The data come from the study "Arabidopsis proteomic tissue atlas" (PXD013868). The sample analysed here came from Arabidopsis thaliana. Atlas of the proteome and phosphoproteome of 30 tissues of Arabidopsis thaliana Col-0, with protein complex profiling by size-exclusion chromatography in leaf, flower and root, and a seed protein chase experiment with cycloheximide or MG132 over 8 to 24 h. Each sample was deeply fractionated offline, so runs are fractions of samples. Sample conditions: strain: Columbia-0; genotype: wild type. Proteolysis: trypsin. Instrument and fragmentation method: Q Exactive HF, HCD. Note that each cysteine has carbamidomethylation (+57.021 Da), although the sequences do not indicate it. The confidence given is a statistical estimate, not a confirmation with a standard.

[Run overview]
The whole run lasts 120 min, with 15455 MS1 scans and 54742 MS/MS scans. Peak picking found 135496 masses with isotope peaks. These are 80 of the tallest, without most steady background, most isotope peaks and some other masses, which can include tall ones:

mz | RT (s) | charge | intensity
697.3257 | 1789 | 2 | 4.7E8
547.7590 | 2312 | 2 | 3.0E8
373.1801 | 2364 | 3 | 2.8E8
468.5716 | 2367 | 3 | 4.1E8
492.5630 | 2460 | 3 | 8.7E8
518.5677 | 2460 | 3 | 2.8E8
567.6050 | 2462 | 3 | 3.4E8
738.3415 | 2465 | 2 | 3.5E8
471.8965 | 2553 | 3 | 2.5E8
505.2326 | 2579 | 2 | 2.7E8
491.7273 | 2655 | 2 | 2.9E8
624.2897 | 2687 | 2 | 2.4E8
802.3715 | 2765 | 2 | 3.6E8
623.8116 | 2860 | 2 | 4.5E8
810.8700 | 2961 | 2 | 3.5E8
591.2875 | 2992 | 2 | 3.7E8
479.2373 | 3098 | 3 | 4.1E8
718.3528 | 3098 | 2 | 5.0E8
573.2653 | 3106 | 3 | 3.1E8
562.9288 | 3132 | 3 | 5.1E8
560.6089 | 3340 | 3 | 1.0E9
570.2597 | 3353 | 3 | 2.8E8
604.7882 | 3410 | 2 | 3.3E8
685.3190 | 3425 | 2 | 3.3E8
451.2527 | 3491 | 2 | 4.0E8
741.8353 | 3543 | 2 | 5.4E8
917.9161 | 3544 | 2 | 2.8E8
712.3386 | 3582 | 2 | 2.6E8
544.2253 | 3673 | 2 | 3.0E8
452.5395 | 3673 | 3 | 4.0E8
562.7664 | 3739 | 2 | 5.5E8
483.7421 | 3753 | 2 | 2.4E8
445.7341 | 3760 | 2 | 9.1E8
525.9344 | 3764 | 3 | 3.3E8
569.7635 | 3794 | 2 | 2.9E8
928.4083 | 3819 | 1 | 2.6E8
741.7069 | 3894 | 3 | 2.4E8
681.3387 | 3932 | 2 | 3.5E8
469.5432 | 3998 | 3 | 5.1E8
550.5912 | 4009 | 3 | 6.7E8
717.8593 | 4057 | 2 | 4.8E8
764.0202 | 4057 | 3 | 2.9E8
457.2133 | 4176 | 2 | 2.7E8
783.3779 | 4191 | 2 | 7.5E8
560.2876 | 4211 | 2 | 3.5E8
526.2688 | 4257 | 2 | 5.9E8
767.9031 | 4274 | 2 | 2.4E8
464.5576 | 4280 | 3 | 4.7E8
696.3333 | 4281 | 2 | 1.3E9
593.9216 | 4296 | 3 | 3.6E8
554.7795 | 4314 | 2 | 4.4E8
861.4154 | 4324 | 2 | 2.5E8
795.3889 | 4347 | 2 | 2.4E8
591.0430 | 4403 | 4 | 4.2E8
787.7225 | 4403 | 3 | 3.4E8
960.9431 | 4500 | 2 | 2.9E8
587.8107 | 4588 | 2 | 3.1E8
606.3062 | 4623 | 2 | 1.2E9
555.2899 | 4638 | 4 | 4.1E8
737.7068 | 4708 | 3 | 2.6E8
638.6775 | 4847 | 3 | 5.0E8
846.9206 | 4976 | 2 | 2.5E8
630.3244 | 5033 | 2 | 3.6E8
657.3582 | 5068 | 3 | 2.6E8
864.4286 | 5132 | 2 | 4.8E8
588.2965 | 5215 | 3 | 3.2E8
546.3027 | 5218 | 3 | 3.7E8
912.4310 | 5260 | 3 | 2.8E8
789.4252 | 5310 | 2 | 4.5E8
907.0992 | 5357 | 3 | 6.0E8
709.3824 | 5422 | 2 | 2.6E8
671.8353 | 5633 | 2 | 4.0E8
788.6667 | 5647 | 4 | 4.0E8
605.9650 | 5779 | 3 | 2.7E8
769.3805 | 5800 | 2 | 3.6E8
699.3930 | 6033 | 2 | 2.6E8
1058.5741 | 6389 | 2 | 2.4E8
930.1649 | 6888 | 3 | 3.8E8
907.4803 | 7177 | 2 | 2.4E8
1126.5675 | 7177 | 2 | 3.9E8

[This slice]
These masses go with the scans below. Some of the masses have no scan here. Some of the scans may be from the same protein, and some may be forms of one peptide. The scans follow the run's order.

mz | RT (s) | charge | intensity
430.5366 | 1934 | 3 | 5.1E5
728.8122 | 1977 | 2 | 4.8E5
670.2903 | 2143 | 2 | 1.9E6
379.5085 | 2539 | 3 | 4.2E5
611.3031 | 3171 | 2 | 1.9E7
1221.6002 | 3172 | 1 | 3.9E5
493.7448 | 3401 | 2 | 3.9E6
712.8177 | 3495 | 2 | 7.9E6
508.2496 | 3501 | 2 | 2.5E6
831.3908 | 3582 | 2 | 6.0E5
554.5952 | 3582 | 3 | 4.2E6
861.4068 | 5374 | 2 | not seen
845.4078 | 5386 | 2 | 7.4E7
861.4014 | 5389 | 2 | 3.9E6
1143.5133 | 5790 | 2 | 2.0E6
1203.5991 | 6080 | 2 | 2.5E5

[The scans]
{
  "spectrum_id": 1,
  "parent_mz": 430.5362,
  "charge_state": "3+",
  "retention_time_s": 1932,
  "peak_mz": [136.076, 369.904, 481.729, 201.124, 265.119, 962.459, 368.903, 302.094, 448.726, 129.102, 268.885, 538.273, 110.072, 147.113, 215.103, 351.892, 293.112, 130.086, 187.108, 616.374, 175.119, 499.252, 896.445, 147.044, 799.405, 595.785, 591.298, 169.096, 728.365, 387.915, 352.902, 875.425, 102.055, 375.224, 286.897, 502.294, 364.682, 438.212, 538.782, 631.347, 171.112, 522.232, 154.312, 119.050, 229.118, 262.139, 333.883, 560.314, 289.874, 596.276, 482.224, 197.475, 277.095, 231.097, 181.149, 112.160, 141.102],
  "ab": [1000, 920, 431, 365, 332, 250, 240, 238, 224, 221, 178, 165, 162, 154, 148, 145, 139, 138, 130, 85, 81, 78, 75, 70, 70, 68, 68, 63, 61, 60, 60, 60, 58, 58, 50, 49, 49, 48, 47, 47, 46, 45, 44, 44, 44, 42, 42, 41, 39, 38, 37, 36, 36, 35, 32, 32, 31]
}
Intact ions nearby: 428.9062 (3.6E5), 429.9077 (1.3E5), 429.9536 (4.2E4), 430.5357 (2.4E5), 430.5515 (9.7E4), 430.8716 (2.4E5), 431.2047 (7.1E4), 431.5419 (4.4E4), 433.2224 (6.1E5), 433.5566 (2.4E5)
Likeliest peptide: YETPAHTDIDK
Chance of being right: 0.90
Source protein: Carboxyl-terminal-processing peptidase 2, chloroplastic (CTPA2, O23614)
Marked peaks:
- 102.06: imm. E
- 110.07: imm. H
- 129.10: y1-H2O
- 130.09: y1-NH3
- 136.08: imm. Y
- 147.11: y1
- 262.14: y2
- 265.12: a2
- 293.11: b2
- 364.68: y6++
- 375.22: y3
- 448.73: y8++
- 499.25: y9++
- 522.23: internal-PAHTD
- 591.30: y5
- 896.45: y8
Probably co-isolated: VDISDEAQKER, 3+, precursor 430.55. Ions: y1 175.12, b2 215.10, y4 560.31, y5 631.35, y7 875.43, y8 962.46

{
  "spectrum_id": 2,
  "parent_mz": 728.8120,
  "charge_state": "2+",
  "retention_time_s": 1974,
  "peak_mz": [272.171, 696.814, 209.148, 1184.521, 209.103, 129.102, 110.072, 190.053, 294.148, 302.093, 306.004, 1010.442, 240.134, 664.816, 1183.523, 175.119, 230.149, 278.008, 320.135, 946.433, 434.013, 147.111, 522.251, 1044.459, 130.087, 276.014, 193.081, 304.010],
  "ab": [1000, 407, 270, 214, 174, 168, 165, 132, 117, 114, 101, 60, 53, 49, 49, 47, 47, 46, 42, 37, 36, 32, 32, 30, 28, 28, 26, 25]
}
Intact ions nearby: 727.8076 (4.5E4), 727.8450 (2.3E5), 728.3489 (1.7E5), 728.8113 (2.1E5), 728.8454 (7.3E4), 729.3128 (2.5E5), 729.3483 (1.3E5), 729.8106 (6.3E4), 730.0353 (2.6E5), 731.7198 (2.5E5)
Likeliest peptide: [Acetyl]-M[Oxidation]EKTEEEVEM[Oxidation]K
Chance of being right: 0.90
Source protein: Protein C2-DOMAIN ABA-RELATED 6 (CAR6, Q9S764)
Marked peaks:
- 129.10: y1-H2O
- 130.09: y1-NH3
- 147.11: y1
- 190.05: b1
- 230.15: y2-CH4SO
- 294.15: y2
- 522.25: y4
- 696.81: p-CH4SO++
- 946.43: y8-CH4SO
- 1010.44: y8

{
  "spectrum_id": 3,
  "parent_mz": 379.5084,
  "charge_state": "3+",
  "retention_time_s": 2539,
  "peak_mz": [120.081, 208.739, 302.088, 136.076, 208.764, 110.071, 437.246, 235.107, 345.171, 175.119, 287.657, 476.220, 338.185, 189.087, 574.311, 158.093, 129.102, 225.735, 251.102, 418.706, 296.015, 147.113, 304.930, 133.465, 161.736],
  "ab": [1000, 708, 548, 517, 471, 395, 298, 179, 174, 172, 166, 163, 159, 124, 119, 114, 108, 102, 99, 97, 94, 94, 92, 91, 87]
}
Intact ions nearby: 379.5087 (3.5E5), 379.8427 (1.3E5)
Likeliest peptide: NADFDHVYR
Chance of being right: 0.99
Source protein: Type II inositol polyphosphate 5-phosphatase 15 (IP5P15, Q84W55)
Marked peaks:
- 110.07: imm. H
- 120.08: imm. F
- 136.08: imm. Y
- 158.09: a2
- 175.12: y1
- 287.66: y4++
- 338.19: y2
- 345.17: y5++
- 418.71: y6++
- 437.25: y3
- 476.22: y7++
- 574.31: y4

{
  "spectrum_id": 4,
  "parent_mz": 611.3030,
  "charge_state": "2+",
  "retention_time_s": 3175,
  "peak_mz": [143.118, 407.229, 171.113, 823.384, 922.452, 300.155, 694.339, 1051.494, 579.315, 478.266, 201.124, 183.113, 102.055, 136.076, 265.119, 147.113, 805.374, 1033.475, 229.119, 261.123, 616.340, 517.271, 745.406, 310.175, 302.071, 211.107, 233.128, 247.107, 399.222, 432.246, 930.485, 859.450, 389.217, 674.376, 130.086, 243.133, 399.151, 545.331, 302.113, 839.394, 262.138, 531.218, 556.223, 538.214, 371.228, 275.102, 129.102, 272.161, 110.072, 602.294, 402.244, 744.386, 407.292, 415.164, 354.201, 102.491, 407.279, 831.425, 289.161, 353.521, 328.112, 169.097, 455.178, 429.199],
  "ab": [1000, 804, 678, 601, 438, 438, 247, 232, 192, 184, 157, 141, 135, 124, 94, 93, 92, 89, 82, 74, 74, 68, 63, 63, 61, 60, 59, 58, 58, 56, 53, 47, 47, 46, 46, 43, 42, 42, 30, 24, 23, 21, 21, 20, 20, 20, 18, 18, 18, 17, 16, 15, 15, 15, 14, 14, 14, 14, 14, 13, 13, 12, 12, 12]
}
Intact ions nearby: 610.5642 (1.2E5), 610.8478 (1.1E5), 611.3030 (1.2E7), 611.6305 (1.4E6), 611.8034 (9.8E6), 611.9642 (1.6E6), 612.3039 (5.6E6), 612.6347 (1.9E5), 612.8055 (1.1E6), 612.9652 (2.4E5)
Likeliest peptide: GLEVEDTAPYK
Chance of being right: 0.99
Source protein: Type II inositol polyphosphate 5-phosphatase 15 (IP5P15, Q84W55)
Marked peaks:
- 102.06: imm. E
- 129.10: y1-H2O
- 130.09: y1-NH3
- 136.08: imm. Y
- 143.12: a2
- 147.11: y1
- 169.10: internal-AP
- 171.11: b2
- 201.12: internal-EV-CO
- 211.11: internal-EV-H2O
- 229.12: internal-EV
- 233.13: internal-PY-CO
- 243.13: internal-LE
- 261.12: internal-PY
- 272.16: a3
- 300.16: b3
- 310.18: y2
- 371.23: a4
- 389.22: y3-H2O
- 399.22: b4
- 407.23: y3
- 478.27: y4
- 579.32: y5
- 602.29: p-H2O++
- 694.34: y6
- 805.37: y7-H2O
- 823.38: y7
- 922.45: y8
- 1033.48: y9-H2O
- 1051.49: y9

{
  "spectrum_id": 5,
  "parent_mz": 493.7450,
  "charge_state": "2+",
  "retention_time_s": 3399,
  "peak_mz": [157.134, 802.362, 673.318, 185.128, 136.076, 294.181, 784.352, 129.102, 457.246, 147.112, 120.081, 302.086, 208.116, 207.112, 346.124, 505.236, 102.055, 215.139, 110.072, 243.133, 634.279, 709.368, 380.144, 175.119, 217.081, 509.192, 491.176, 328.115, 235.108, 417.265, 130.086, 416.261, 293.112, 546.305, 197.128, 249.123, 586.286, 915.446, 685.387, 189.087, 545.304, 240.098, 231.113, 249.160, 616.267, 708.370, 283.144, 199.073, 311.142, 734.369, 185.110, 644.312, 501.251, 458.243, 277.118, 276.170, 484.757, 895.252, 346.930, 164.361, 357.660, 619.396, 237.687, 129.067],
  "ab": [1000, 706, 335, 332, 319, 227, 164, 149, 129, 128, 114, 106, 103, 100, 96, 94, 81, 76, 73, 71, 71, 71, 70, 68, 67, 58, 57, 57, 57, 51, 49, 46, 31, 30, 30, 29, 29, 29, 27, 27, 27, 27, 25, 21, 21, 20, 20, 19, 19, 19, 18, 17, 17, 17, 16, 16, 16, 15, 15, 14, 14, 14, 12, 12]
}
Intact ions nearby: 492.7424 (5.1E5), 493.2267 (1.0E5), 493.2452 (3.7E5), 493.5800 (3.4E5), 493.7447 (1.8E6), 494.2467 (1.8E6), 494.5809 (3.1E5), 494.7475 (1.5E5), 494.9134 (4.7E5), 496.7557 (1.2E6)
Likeliest peptide: ALESEYFK
Chance of being right: 0.99
Source protein: a variant or close relative of Protein kinase domain-containing protein (At5g44290, A0A384LHS9)
Marked peaks:
- 102.06: imm. E
- 120.08: imm. F
- 129.10: y1-H2O
- 130.09: y1-NH3
- 136.08: imm. Y
- 147.11: y1
- 157.13: a2
- 185.13: b2
- 189.09: internal-ES-CO
- 199.07: internal-ES-H2O
- 215.14: internal-LE-CO
- 217.08: internal-ES
- 243.13: internal-LE
- 276.17: y2-H2O
- 293.11: internal-EY
- 294.18: y2
- 328.12: internal-ESE-H2O
- 346.12: internal-ESE
- 380.14: internal-SEY
- 457.25: y3
- 586.29: y4
- 673.32: y5
- 784.35: y6-H2O
- 802.36: y6
- 915.45: y7

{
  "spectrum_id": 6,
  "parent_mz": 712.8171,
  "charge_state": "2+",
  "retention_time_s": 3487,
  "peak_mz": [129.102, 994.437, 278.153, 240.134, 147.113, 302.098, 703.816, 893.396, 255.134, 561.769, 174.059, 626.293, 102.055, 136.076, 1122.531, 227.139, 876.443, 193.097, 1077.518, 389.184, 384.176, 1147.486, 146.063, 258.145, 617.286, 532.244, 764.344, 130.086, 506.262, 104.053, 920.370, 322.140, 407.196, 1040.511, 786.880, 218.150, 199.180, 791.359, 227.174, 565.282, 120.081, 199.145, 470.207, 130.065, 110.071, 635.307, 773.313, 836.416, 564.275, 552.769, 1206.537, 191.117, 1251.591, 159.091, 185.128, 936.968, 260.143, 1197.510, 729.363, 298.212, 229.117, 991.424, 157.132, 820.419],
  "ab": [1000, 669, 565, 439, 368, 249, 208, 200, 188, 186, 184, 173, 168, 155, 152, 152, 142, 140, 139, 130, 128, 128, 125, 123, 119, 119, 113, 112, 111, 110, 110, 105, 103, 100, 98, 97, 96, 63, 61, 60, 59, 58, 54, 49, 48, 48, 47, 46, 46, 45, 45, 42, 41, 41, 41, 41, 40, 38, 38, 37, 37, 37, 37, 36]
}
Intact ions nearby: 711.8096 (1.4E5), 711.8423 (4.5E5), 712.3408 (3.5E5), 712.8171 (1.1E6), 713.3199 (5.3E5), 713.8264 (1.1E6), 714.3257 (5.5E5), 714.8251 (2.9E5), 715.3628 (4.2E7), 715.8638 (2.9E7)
Likeliest peptide: [Acetyl]-MEKTEEEVEMK
Chance of being right: 0.99
Source protein: Protein C2-DOMAIN ABA-RELATED 6 (CAR6, Q9S764)
Marked peaks:
- 102.06: imm. E
- 104.05: imm. M
- 129.10: y1-H2O
- 130.09: y1-NH3
- 146.06: a1
- 147.11: y1
- 174.06: b1
- 229.12: internal-EV
- 240.13: internal-EK-H2O
- 258.15: internal-EK
- 260.14: y2-H2O
- 278.15: y2
- 322.14: b5-H2O++
- 389.18: y3-H2O
- 407.20: y3
- 506.26: y4
- 532.24: b4
- 552.77: y9-H2O++
- 561.77: y9++
- 626.29: y10++
- 635.31: y5
- 703.82: p-H2O++
- 764.34: y6
- 773.31: b6-NH3
- 893.40: y7
- 994.44: y8
- 1122.53: y9
- 1147.49: b9
- 1251.59: y10

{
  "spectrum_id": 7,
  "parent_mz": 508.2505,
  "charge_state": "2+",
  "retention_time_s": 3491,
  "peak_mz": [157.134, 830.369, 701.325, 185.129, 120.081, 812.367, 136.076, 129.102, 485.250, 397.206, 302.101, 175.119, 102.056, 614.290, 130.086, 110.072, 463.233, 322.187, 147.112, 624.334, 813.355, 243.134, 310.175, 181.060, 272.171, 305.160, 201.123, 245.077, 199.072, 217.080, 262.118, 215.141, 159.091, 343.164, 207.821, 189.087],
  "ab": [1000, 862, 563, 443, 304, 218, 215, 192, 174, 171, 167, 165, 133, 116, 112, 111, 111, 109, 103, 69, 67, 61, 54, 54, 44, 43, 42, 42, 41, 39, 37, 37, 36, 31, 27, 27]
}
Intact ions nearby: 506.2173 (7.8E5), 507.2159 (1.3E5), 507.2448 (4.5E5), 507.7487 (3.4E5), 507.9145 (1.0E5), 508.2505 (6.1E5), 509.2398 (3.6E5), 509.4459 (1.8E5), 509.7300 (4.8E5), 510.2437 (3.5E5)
Likeliest peptide: ALESEYFR via the M+1 peak
Chance of being right: 0.99
Source protein: Protein kinase domain-containing protein (At5g44290, A0A384LHS9)
Marked peaks:
- 102.06: imm. E
- 120.08: imm. F
- 136.08: imm. Y
- 157.13: a2
- 175.12: y1
- 185.13: b2
- 215.14: internal-LE-CO
- 243.13: internal-LE
- 305.16: y2-NH3
- 322.19: y2
- 485.25: y3
- 614.29: y4
- 701.33: y5
- 830.37: y6

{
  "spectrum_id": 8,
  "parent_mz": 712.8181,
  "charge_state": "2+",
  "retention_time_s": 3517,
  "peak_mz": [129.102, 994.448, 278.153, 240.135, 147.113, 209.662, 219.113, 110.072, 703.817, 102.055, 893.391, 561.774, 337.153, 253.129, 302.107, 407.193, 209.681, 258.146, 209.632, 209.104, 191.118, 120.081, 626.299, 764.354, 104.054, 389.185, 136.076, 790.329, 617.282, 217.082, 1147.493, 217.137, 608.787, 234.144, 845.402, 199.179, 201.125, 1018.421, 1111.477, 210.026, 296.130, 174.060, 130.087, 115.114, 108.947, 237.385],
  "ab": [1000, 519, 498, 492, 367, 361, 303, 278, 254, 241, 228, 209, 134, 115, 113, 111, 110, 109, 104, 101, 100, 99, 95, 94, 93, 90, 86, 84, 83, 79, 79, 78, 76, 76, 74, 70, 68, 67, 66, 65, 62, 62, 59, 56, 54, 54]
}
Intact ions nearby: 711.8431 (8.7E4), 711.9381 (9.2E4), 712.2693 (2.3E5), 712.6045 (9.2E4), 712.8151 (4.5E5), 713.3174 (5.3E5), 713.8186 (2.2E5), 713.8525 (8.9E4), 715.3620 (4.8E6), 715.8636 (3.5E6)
Same precursor as scan 6. Recurring here: that scan's y1, y2, y3, y6, y7, y8, y9++ and y10++.
Likeliest peptide: [Acetyl]-MEKTEEEVEMK
Chance of being right: 0.99
Source protein: Protein C2-DOMAIN ABA-RELATED 6 (CAR6, Q9S764)
Marked peaks:
- 102.06: imm. E
- 104.05: imm. M
- 129.10: y1-H2O
- 130.09: y1-NH3
- 147.11: y1
- 174.06: b1
- 278.15: y2
- 389.19: y3-H2O
- 407.19: y3
- 561.77: y9++
- 617.28: y10-H2O++
- 626.30: y10++
- 703.82: p-H2O++
- 764.35: y6
- 790.33: b6
- 893.39: y7
- 994.45: y8
- 1018.42: b8
- 1147.49: b9

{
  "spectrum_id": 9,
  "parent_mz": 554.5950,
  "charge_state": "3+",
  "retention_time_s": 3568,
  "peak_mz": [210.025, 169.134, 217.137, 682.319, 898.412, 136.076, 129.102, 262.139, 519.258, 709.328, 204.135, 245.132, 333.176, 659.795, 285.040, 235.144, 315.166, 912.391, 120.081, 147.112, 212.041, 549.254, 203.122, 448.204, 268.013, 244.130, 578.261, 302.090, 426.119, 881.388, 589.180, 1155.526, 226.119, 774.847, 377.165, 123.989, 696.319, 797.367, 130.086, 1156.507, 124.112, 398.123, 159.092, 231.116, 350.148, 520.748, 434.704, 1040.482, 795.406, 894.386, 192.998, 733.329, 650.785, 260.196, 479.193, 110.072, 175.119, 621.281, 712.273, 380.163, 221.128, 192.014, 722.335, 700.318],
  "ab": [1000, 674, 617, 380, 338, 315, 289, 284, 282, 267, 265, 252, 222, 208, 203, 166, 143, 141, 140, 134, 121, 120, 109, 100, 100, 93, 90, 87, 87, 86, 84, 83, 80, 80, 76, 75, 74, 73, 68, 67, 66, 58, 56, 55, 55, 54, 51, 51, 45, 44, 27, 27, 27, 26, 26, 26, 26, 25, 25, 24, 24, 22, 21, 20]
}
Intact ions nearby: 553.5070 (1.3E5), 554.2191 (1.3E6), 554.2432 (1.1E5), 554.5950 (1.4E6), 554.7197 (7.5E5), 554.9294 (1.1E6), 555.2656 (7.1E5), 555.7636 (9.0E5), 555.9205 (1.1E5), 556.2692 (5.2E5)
Likeliest peptide: LMVYDKDTFTADDK
Chance of being right: 0.99
Source protein: Protein C2-DOMAIN ABA-RELATED 6 (CAR6, Q9S764)
Marked peaks:
- 120.08: imm. F
- 129.10: y1-H2O
- 130.09: y1-NH3
- 136.08: imm. Y
- 147.11: y1
- 217.14: a2
- 244.13: y2-H2O
- 245.13: b2
- 262.14: y2
- 377.17: y3
- 448.20: y4
- 520.75: y9++
- 549.25: y5
- 578.26: y10++
- 650.79: y11-H2O++
- 659.80: y11++
- 696.32: y6
- 700.32: y12-H2O++
- 709.33: y12++
- 774.85: y13++
- 797.37: y7
- 894.39: y8-H2O
- 912.39: y8
- 1040.48: y9
- 1155.53: y10

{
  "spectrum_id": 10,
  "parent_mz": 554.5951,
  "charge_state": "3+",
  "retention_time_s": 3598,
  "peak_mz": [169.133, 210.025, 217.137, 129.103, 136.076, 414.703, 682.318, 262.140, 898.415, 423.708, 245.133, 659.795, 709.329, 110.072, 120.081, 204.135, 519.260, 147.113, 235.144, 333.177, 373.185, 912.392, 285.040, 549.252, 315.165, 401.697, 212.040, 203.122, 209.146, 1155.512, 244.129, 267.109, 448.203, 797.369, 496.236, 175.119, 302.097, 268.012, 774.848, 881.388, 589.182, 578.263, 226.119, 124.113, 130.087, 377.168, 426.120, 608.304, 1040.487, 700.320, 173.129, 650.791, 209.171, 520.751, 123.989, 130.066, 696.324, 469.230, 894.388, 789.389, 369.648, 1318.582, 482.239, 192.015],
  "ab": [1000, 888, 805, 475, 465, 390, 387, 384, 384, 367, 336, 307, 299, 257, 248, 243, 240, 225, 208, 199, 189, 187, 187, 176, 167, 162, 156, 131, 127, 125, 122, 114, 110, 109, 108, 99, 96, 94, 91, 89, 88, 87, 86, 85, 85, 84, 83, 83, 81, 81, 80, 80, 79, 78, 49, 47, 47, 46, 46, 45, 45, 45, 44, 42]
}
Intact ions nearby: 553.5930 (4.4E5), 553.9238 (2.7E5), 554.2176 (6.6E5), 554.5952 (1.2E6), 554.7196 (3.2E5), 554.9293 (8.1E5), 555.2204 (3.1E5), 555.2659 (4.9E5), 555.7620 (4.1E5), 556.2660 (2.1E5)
Same precursor as scan 9. Recurring here: that scan's y8, y9, y9++, y10, y10++, y11++, y12++ and y13++.
Likeliest peptide: LMVYDKDTFTADDK
Chance of being right: 0.99
Source protein: Protein C2-DOMAIN ABA-RELATED 6 (CAR6, Q9S764)
Marked peaks:
- 120.08: imm. F
- 129.10: y1-H2O
- 130.09: y1-NH3
- 136.08: imm. Y
- 147.11: y1
- 217.14: a2
- 244.13: y2-H2O
- 245.13: b2
- 262.14: y2
- 302.10: internal-ADD
- 377.17: y3
- 448.20: y4
- 520.75: y9++
- 549.25: y5
- 578.26: y10++
- 650.79: y11-H2O++
- 659.80: y11++
- 696.32: y6
- 700.32: y12-H2O++
- 709.33: y12++
- 774.85: y13++
- 797.37: y7
- 894.39: y8-H2O
- 912.39: y8
- 1040.49: y9
- 1155.51: y10
- 1318.58: y11

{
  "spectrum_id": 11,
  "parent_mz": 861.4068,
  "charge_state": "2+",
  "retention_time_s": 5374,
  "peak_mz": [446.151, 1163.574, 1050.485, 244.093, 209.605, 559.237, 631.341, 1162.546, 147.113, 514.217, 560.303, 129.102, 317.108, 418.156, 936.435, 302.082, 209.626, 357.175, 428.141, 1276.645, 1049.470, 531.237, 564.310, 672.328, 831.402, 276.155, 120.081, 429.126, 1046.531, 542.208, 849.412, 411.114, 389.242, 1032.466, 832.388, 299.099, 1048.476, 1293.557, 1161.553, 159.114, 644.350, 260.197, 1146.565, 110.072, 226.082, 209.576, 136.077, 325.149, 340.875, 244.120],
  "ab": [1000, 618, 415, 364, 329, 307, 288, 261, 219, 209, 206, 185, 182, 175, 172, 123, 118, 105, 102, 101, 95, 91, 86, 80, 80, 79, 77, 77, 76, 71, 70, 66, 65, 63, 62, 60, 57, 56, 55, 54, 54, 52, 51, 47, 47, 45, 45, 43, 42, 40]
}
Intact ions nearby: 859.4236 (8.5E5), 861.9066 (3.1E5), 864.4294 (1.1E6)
Likeliest peptide: DSNEILNSW[Dioxidation]AGNLEK
Chance of being right: 0.90
Source protein: 26S proteasome non-ATPase regulatory subunit 12 homolog A (RPN5A, Q9FIB6)
Marked peaks:
- 129.10: y1-H2O
- 147.11: y1
- 226.08: internal-NE-H2O
- 244.09: internal-NE
- 276.16: y2
- 299.10: b3-H2O
- 317.11: b3
- 357.18: internal-NEI
- 389.24: y3
- 418.16: a4
- 428.14: b4-H2O
- 429.13: b4-NH3
- 446.15: b4
- 531.24: a5
- 542.21: b5-NH3
- 559.24: b5
- 560.30: y5
- 631.34: y6
- 672.33: b6
- 831.40: y7-H2O
- 832.39: y7-NH3
- 849.41: y7
- 936.44: y8
- 1032.47: y9-H2O
- 1050.49: y9
- 1163.57: y10
- 1276.65: y11

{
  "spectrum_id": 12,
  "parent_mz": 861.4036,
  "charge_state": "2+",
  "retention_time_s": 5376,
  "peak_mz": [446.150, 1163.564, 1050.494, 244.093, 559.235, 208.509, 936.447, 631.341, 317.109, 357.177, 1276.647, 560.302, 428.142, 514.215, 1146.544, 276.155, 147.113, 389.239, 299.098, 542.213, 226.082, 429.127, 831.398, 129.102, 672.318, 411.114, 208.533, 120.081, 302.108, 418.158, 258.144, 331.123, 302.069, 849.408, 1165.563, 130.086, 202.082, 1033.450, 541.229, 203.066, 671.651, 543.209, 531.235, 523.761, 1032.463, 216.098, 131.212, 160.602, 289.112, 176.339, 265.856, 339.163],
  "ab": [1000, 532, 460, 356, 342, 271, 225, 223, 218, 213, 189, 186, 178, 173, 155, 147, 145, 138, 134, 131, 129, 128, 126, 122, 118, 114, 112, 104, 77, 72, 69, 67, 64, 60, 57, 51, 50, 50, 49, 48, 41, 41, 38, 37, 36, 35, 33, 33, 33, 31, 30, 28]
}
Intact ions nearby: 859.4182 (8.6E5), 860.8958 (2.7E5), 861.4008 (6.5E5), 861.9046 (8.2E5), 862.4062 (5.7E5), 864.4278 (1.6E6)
Same precursor as scan 11 and at about the same time. Shared peaks include scan 11's y3, y5, y6, y7, y8, y9, y10 and y11.
Likeliest peptide: DSNEILNSW[Dioxidation]AGNLEK
Chance of being right: 0.90
Source protein: 26S proteasome non-ATPase regulatory subunit 12 homolog A (RPN5A, Q9FIB6)
Marked peaks:
- 129.10: y1-H2O
- 130.09: y1-NH3
- 147.11: y1
- 202.08: internal-SN
- 203.07: b2
- 216.10: internal-NE-CO
- 226.08: internal-NE-H2O
- 244.09: internal-NE
- 258.14: y2-H2O
- 276.16: y2
- 289.11: a3
- 299.10: b3-H2O
- 317.11: b3
- 331.12: internal-SNE
- 339.16: internal-NEI-H2O
- 357.18: internal-NEI
- 389.24: y3
- 418.16: a4
- 428.14: b4-H2O
- 429.13: b4-NH3
- 446.15: b4
- 541.23: b5-H2O
- 542.21: b5-NH3
- 559.24: b5
- 560.30: y5
- 631.34: y6
- 672.32: b6
- 831.40: y7-H2O
- 849.41: y7
- 936.45: y8
- 1032.46: y9-H2O
- 1033.45: y9-NH3
- 1050.49: y9
- 1146.54: y10-NH3
- 1163.56: y10
- 1276.65: y11

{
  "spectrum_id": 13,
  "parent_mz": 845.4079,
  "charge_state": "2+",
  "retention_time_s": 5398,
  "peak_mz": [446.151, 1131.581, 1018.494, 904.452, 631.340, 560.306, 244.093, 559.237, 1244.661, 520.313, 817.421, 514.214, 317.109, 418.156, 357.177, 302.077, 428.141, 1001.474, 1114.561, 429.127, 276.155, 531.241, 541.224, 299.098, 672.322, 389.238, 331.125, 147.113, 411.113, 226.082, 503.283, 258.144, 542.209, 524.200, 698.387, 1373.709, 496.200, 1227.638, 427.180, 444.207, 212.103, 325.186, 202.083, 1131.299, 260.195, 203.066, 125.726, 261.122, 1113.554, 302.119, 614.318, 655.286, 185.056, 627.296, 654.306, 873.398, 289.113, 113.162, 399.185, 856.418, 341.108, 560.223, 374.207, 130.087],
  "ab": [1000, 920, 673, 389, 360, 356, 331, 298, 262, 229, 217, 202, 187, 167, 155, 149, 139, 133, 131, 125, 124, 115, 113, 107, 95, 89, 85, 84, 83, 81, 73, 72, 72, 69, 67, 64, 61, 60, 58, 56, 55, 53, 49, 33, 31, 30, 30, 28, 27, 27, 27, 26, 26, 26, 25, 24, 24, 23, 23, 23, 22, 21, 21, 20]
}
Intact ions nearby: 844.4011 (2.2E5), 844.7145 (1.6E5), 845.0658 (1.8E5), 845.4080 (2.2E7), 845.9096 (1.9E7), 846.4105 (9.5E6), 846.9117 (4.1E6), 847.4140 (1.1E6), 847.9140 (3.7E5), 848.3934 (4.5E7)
Against scan 12, this peptide measures about 31.99 Da lighter. The peaks in common include scan 12's b4, b5, b6, y1, y2, y3, y5 and y6. Shifted by that mass: scan 12's y7 to 817.42, y8 to 904.45, y9 to 1018.49, y10 to 1131.58, y11 to 1244.66.
Likeliest peptide: DSNEILNSWAGNLEK
Chance of being right: 0.99
Source protein: 26S proteasome non-ATPase regulatory subunit 12 homolog A (RPN5A, Q9FIB6)
Marked peaks:
- 130.09: y1-NH3
- 147.11: y1
- 185.06: b2-H2O
- 202.08: internal-SN
- 203.07: b2
- 226.08: internal-NE-H2O
- 244.09: internal-NE
- 258.14: y2-H2O
- 276.16: y2
- 289.11: a3
- 299.10: b3-H2O
- 317.11: b3
- 331.13: internal-SNE
- 357.18: internal-NEI
- 389.24: y3
- 418.16: a4
- 428.14: b4-H2O
- 429.13: b4-NH3
- 444.21: internal-SNEI
- 446.15: b4
- 503.28: y4
- 531.24: a5
- 541.22: b5-H2O
- 542.21: b5-NH3
- 559.24: b5
- 560.31: y5
- 614.32: y6-NH3
- 631.34: y6
- 654.31: b6-H2O
- 672.32: b6
- 817.42: y7
- 873.40: b8
- 904.45: y8
- 1001.47: y9-NH3
- 1018.49: y9
- 1114.56: y10-NH3
- 1131.58: y10
- 1227.64: y11-NH3
- 1244.66: y11
- 1373.71: y12

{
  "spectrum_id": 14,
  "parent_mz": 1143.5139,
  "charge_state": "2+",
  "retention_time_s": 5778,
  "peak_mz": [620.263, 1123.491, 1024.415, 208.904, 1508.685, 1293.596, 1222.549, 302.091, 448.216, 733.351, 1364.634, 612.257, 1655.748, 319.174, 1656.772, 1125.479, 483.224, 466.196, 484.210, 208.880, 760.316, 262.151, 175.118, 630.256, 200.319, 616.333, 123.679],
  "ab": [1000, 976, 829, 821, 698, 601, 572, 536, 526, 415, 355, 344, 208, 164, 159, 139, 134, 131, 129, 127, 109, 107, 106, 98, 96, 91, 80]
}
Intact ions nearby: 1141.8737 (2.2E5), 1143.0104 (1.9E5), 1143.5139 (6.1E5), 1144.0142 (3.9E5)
Likeliest peptide: ESLGNEFGSAAVVCMIGDEGSR via the M+1 peak
Chance of being right: 0.99
Source protein: Type II inositol polyphosphate 5-phosphatase 15 (IP5P15, Q84W55)
Marked peaks:
- 175.12: y1
- 262.15: y2
- 319.17: y3
- 448.22: y4
- 483.22: b5-H2O
- 484.21: b5-NH3
- 612.26: b6-H2O
- 620.26: y6
- 733.35: y7
- 760.32: b7-NH3
- 1024.42: y9
- 1123.49: y10
- 1222.55: y11
- 1293.60: y12
- 1364.63: y13
- 1508.69: y15
- 1655.75: y16

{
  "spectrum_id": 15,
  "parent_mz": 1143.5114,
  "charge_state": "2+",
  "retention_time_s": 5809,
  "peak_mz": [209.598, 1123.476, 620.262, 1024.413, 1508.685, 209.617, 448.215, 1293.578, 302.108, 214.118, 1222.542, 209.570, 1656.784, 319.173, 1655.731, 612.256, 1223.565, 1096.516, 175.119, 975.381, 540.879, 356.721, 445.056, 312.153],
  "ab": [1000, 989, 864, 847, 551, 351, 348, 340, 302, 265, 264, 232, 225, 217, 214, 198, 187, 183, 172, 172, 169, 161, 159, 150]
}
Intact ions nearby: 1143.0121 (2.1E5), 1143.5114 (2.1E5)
Likeliest peptide: ESLGNEFGSAAVVCMIGDEGSR via the M+1 peak
Chance of being right: 0.90
Source protein: Type II inositol polyphosphate 5-phosphatase 15 (IP5P15, Q84W55)
Marked peaks:
- 175.12: y1
- 312.15: b3-H2O
- 319.17: y3
- 448.22: y4
- 612.26: b6-H2O
- 620.26: y6
- 1024.41: y9
- 1123.48: y10
- 1222.54: y11
- 1293.58: y12
- 1508.69: y15
- 1655.73: y16

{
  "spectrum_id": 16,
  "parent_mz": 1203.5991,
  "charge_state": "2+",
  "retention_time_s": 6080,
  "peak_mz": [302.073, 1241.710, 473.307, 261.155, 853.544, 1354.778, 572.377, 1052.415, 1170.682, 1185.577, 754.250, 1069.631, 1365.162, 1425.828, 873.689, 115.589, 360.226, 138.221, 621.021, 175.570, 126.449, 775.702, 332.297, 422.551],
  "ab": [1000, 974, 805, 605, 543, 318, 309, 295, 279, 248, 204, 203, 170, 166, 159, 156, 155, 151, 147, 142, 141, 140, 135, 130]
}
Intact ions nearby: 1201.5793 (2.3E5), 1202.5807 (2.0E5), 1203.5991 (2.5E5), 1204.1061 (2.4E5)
Likeliest peptide: DIYDTDGSNAIATSEPLAVLVNK
Chance of being right: 0.90
Source protein: Carboxyl-terminal-processing peptidase 2, chloroplastic (CTPA2, O23614)
Marked peaks:
- 261.16: y2
- 360.23: y3
- 473.31: y4
- 572.38: y5
- 853.54: y8
- 1052.42: b10
- 1069.63: y10
- 1170.68: y11
- 1241.71: y12
- 1354.78: y13
- 1425.83: y14

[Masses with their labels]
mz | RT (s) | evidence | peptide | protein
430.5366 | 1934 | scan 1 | YETPAHTDIDK | CTPA2
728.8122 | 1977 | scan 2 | [Acetyl]-M[Oxidation]EKTEEEVEM[Oxidation]K | CAR6
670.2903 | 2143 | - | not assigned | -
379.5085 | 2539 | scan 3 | NADFDHVYR | IP5P15
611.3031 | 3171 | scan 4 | GLEVEDTAPYK | IP5P15
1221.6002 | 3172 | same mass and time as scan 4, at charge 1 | GLEVEDTAPYK | IP5P15
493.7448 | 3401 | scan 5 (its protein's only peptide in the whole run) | ALESEYFK | a variant or close relative of Protein kinase domain-containing protein (A0A384LHS9) (rests on one peptide)
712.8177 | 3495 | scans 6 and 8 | [Acetyl]-MEKTEEEVEMK | CAR6
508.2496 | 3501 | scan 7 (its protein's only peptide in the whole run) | ALESEYFR via the M+1 peak | Protein kinase domain-containing protein (A0A384LHS9) (rests on one peptide)
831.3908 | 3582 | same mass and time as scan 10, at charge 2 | LMVYDKDTFTADDK | CAR6
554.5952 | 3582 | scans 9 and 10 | LMVYDKDTFTADDK | CAR6
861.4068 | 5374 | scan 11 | DSNEILNSW[Dioxidation]AGNLEK | RPN5A
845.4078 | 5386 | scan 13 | DSNEILNSWAGNLEK | RPN5A
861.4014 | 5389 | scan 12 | DSNEILNSW[Dioxidation]AGNLEK | RPN5A
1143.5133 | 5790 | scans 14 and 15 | ESLGNEFGSAAVVCMIGDEGSR via the M+1 peak | IP5P15
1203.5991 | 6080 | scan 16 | DIYDTDGSNAIATSEPLAVLVNK | CTPA2

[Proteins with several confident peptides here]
- Scans 1 and 16: 2 peptides of Carboxyl-terminal-processing peptidase 2, chloroplastic (CTPA2, O23614). These scans cover residues 391-413 and 464-474 of its 515 residues.
- Scans 2, 6, 8, 9 and 10: 2 peptides of Protein C2-DOMAIN ABA-RELATED 6 (CAR6, Q9S764). These scans cover residues 1-11 and 78-91 of its 174 residues.
- Scans 3, 4, 14 and 15: 3 peptides of Type II inositol polyphosphate 5-phosphatase 15 (IP5P15, Q84W55). These scans cover residues 163-195 and 695-703 of its 1101 residues.
- Scans 5 and 7: 2 peptides of Protein kinase domain-containing protein (At5g44290, A0A384LHS9) or of its close relatives.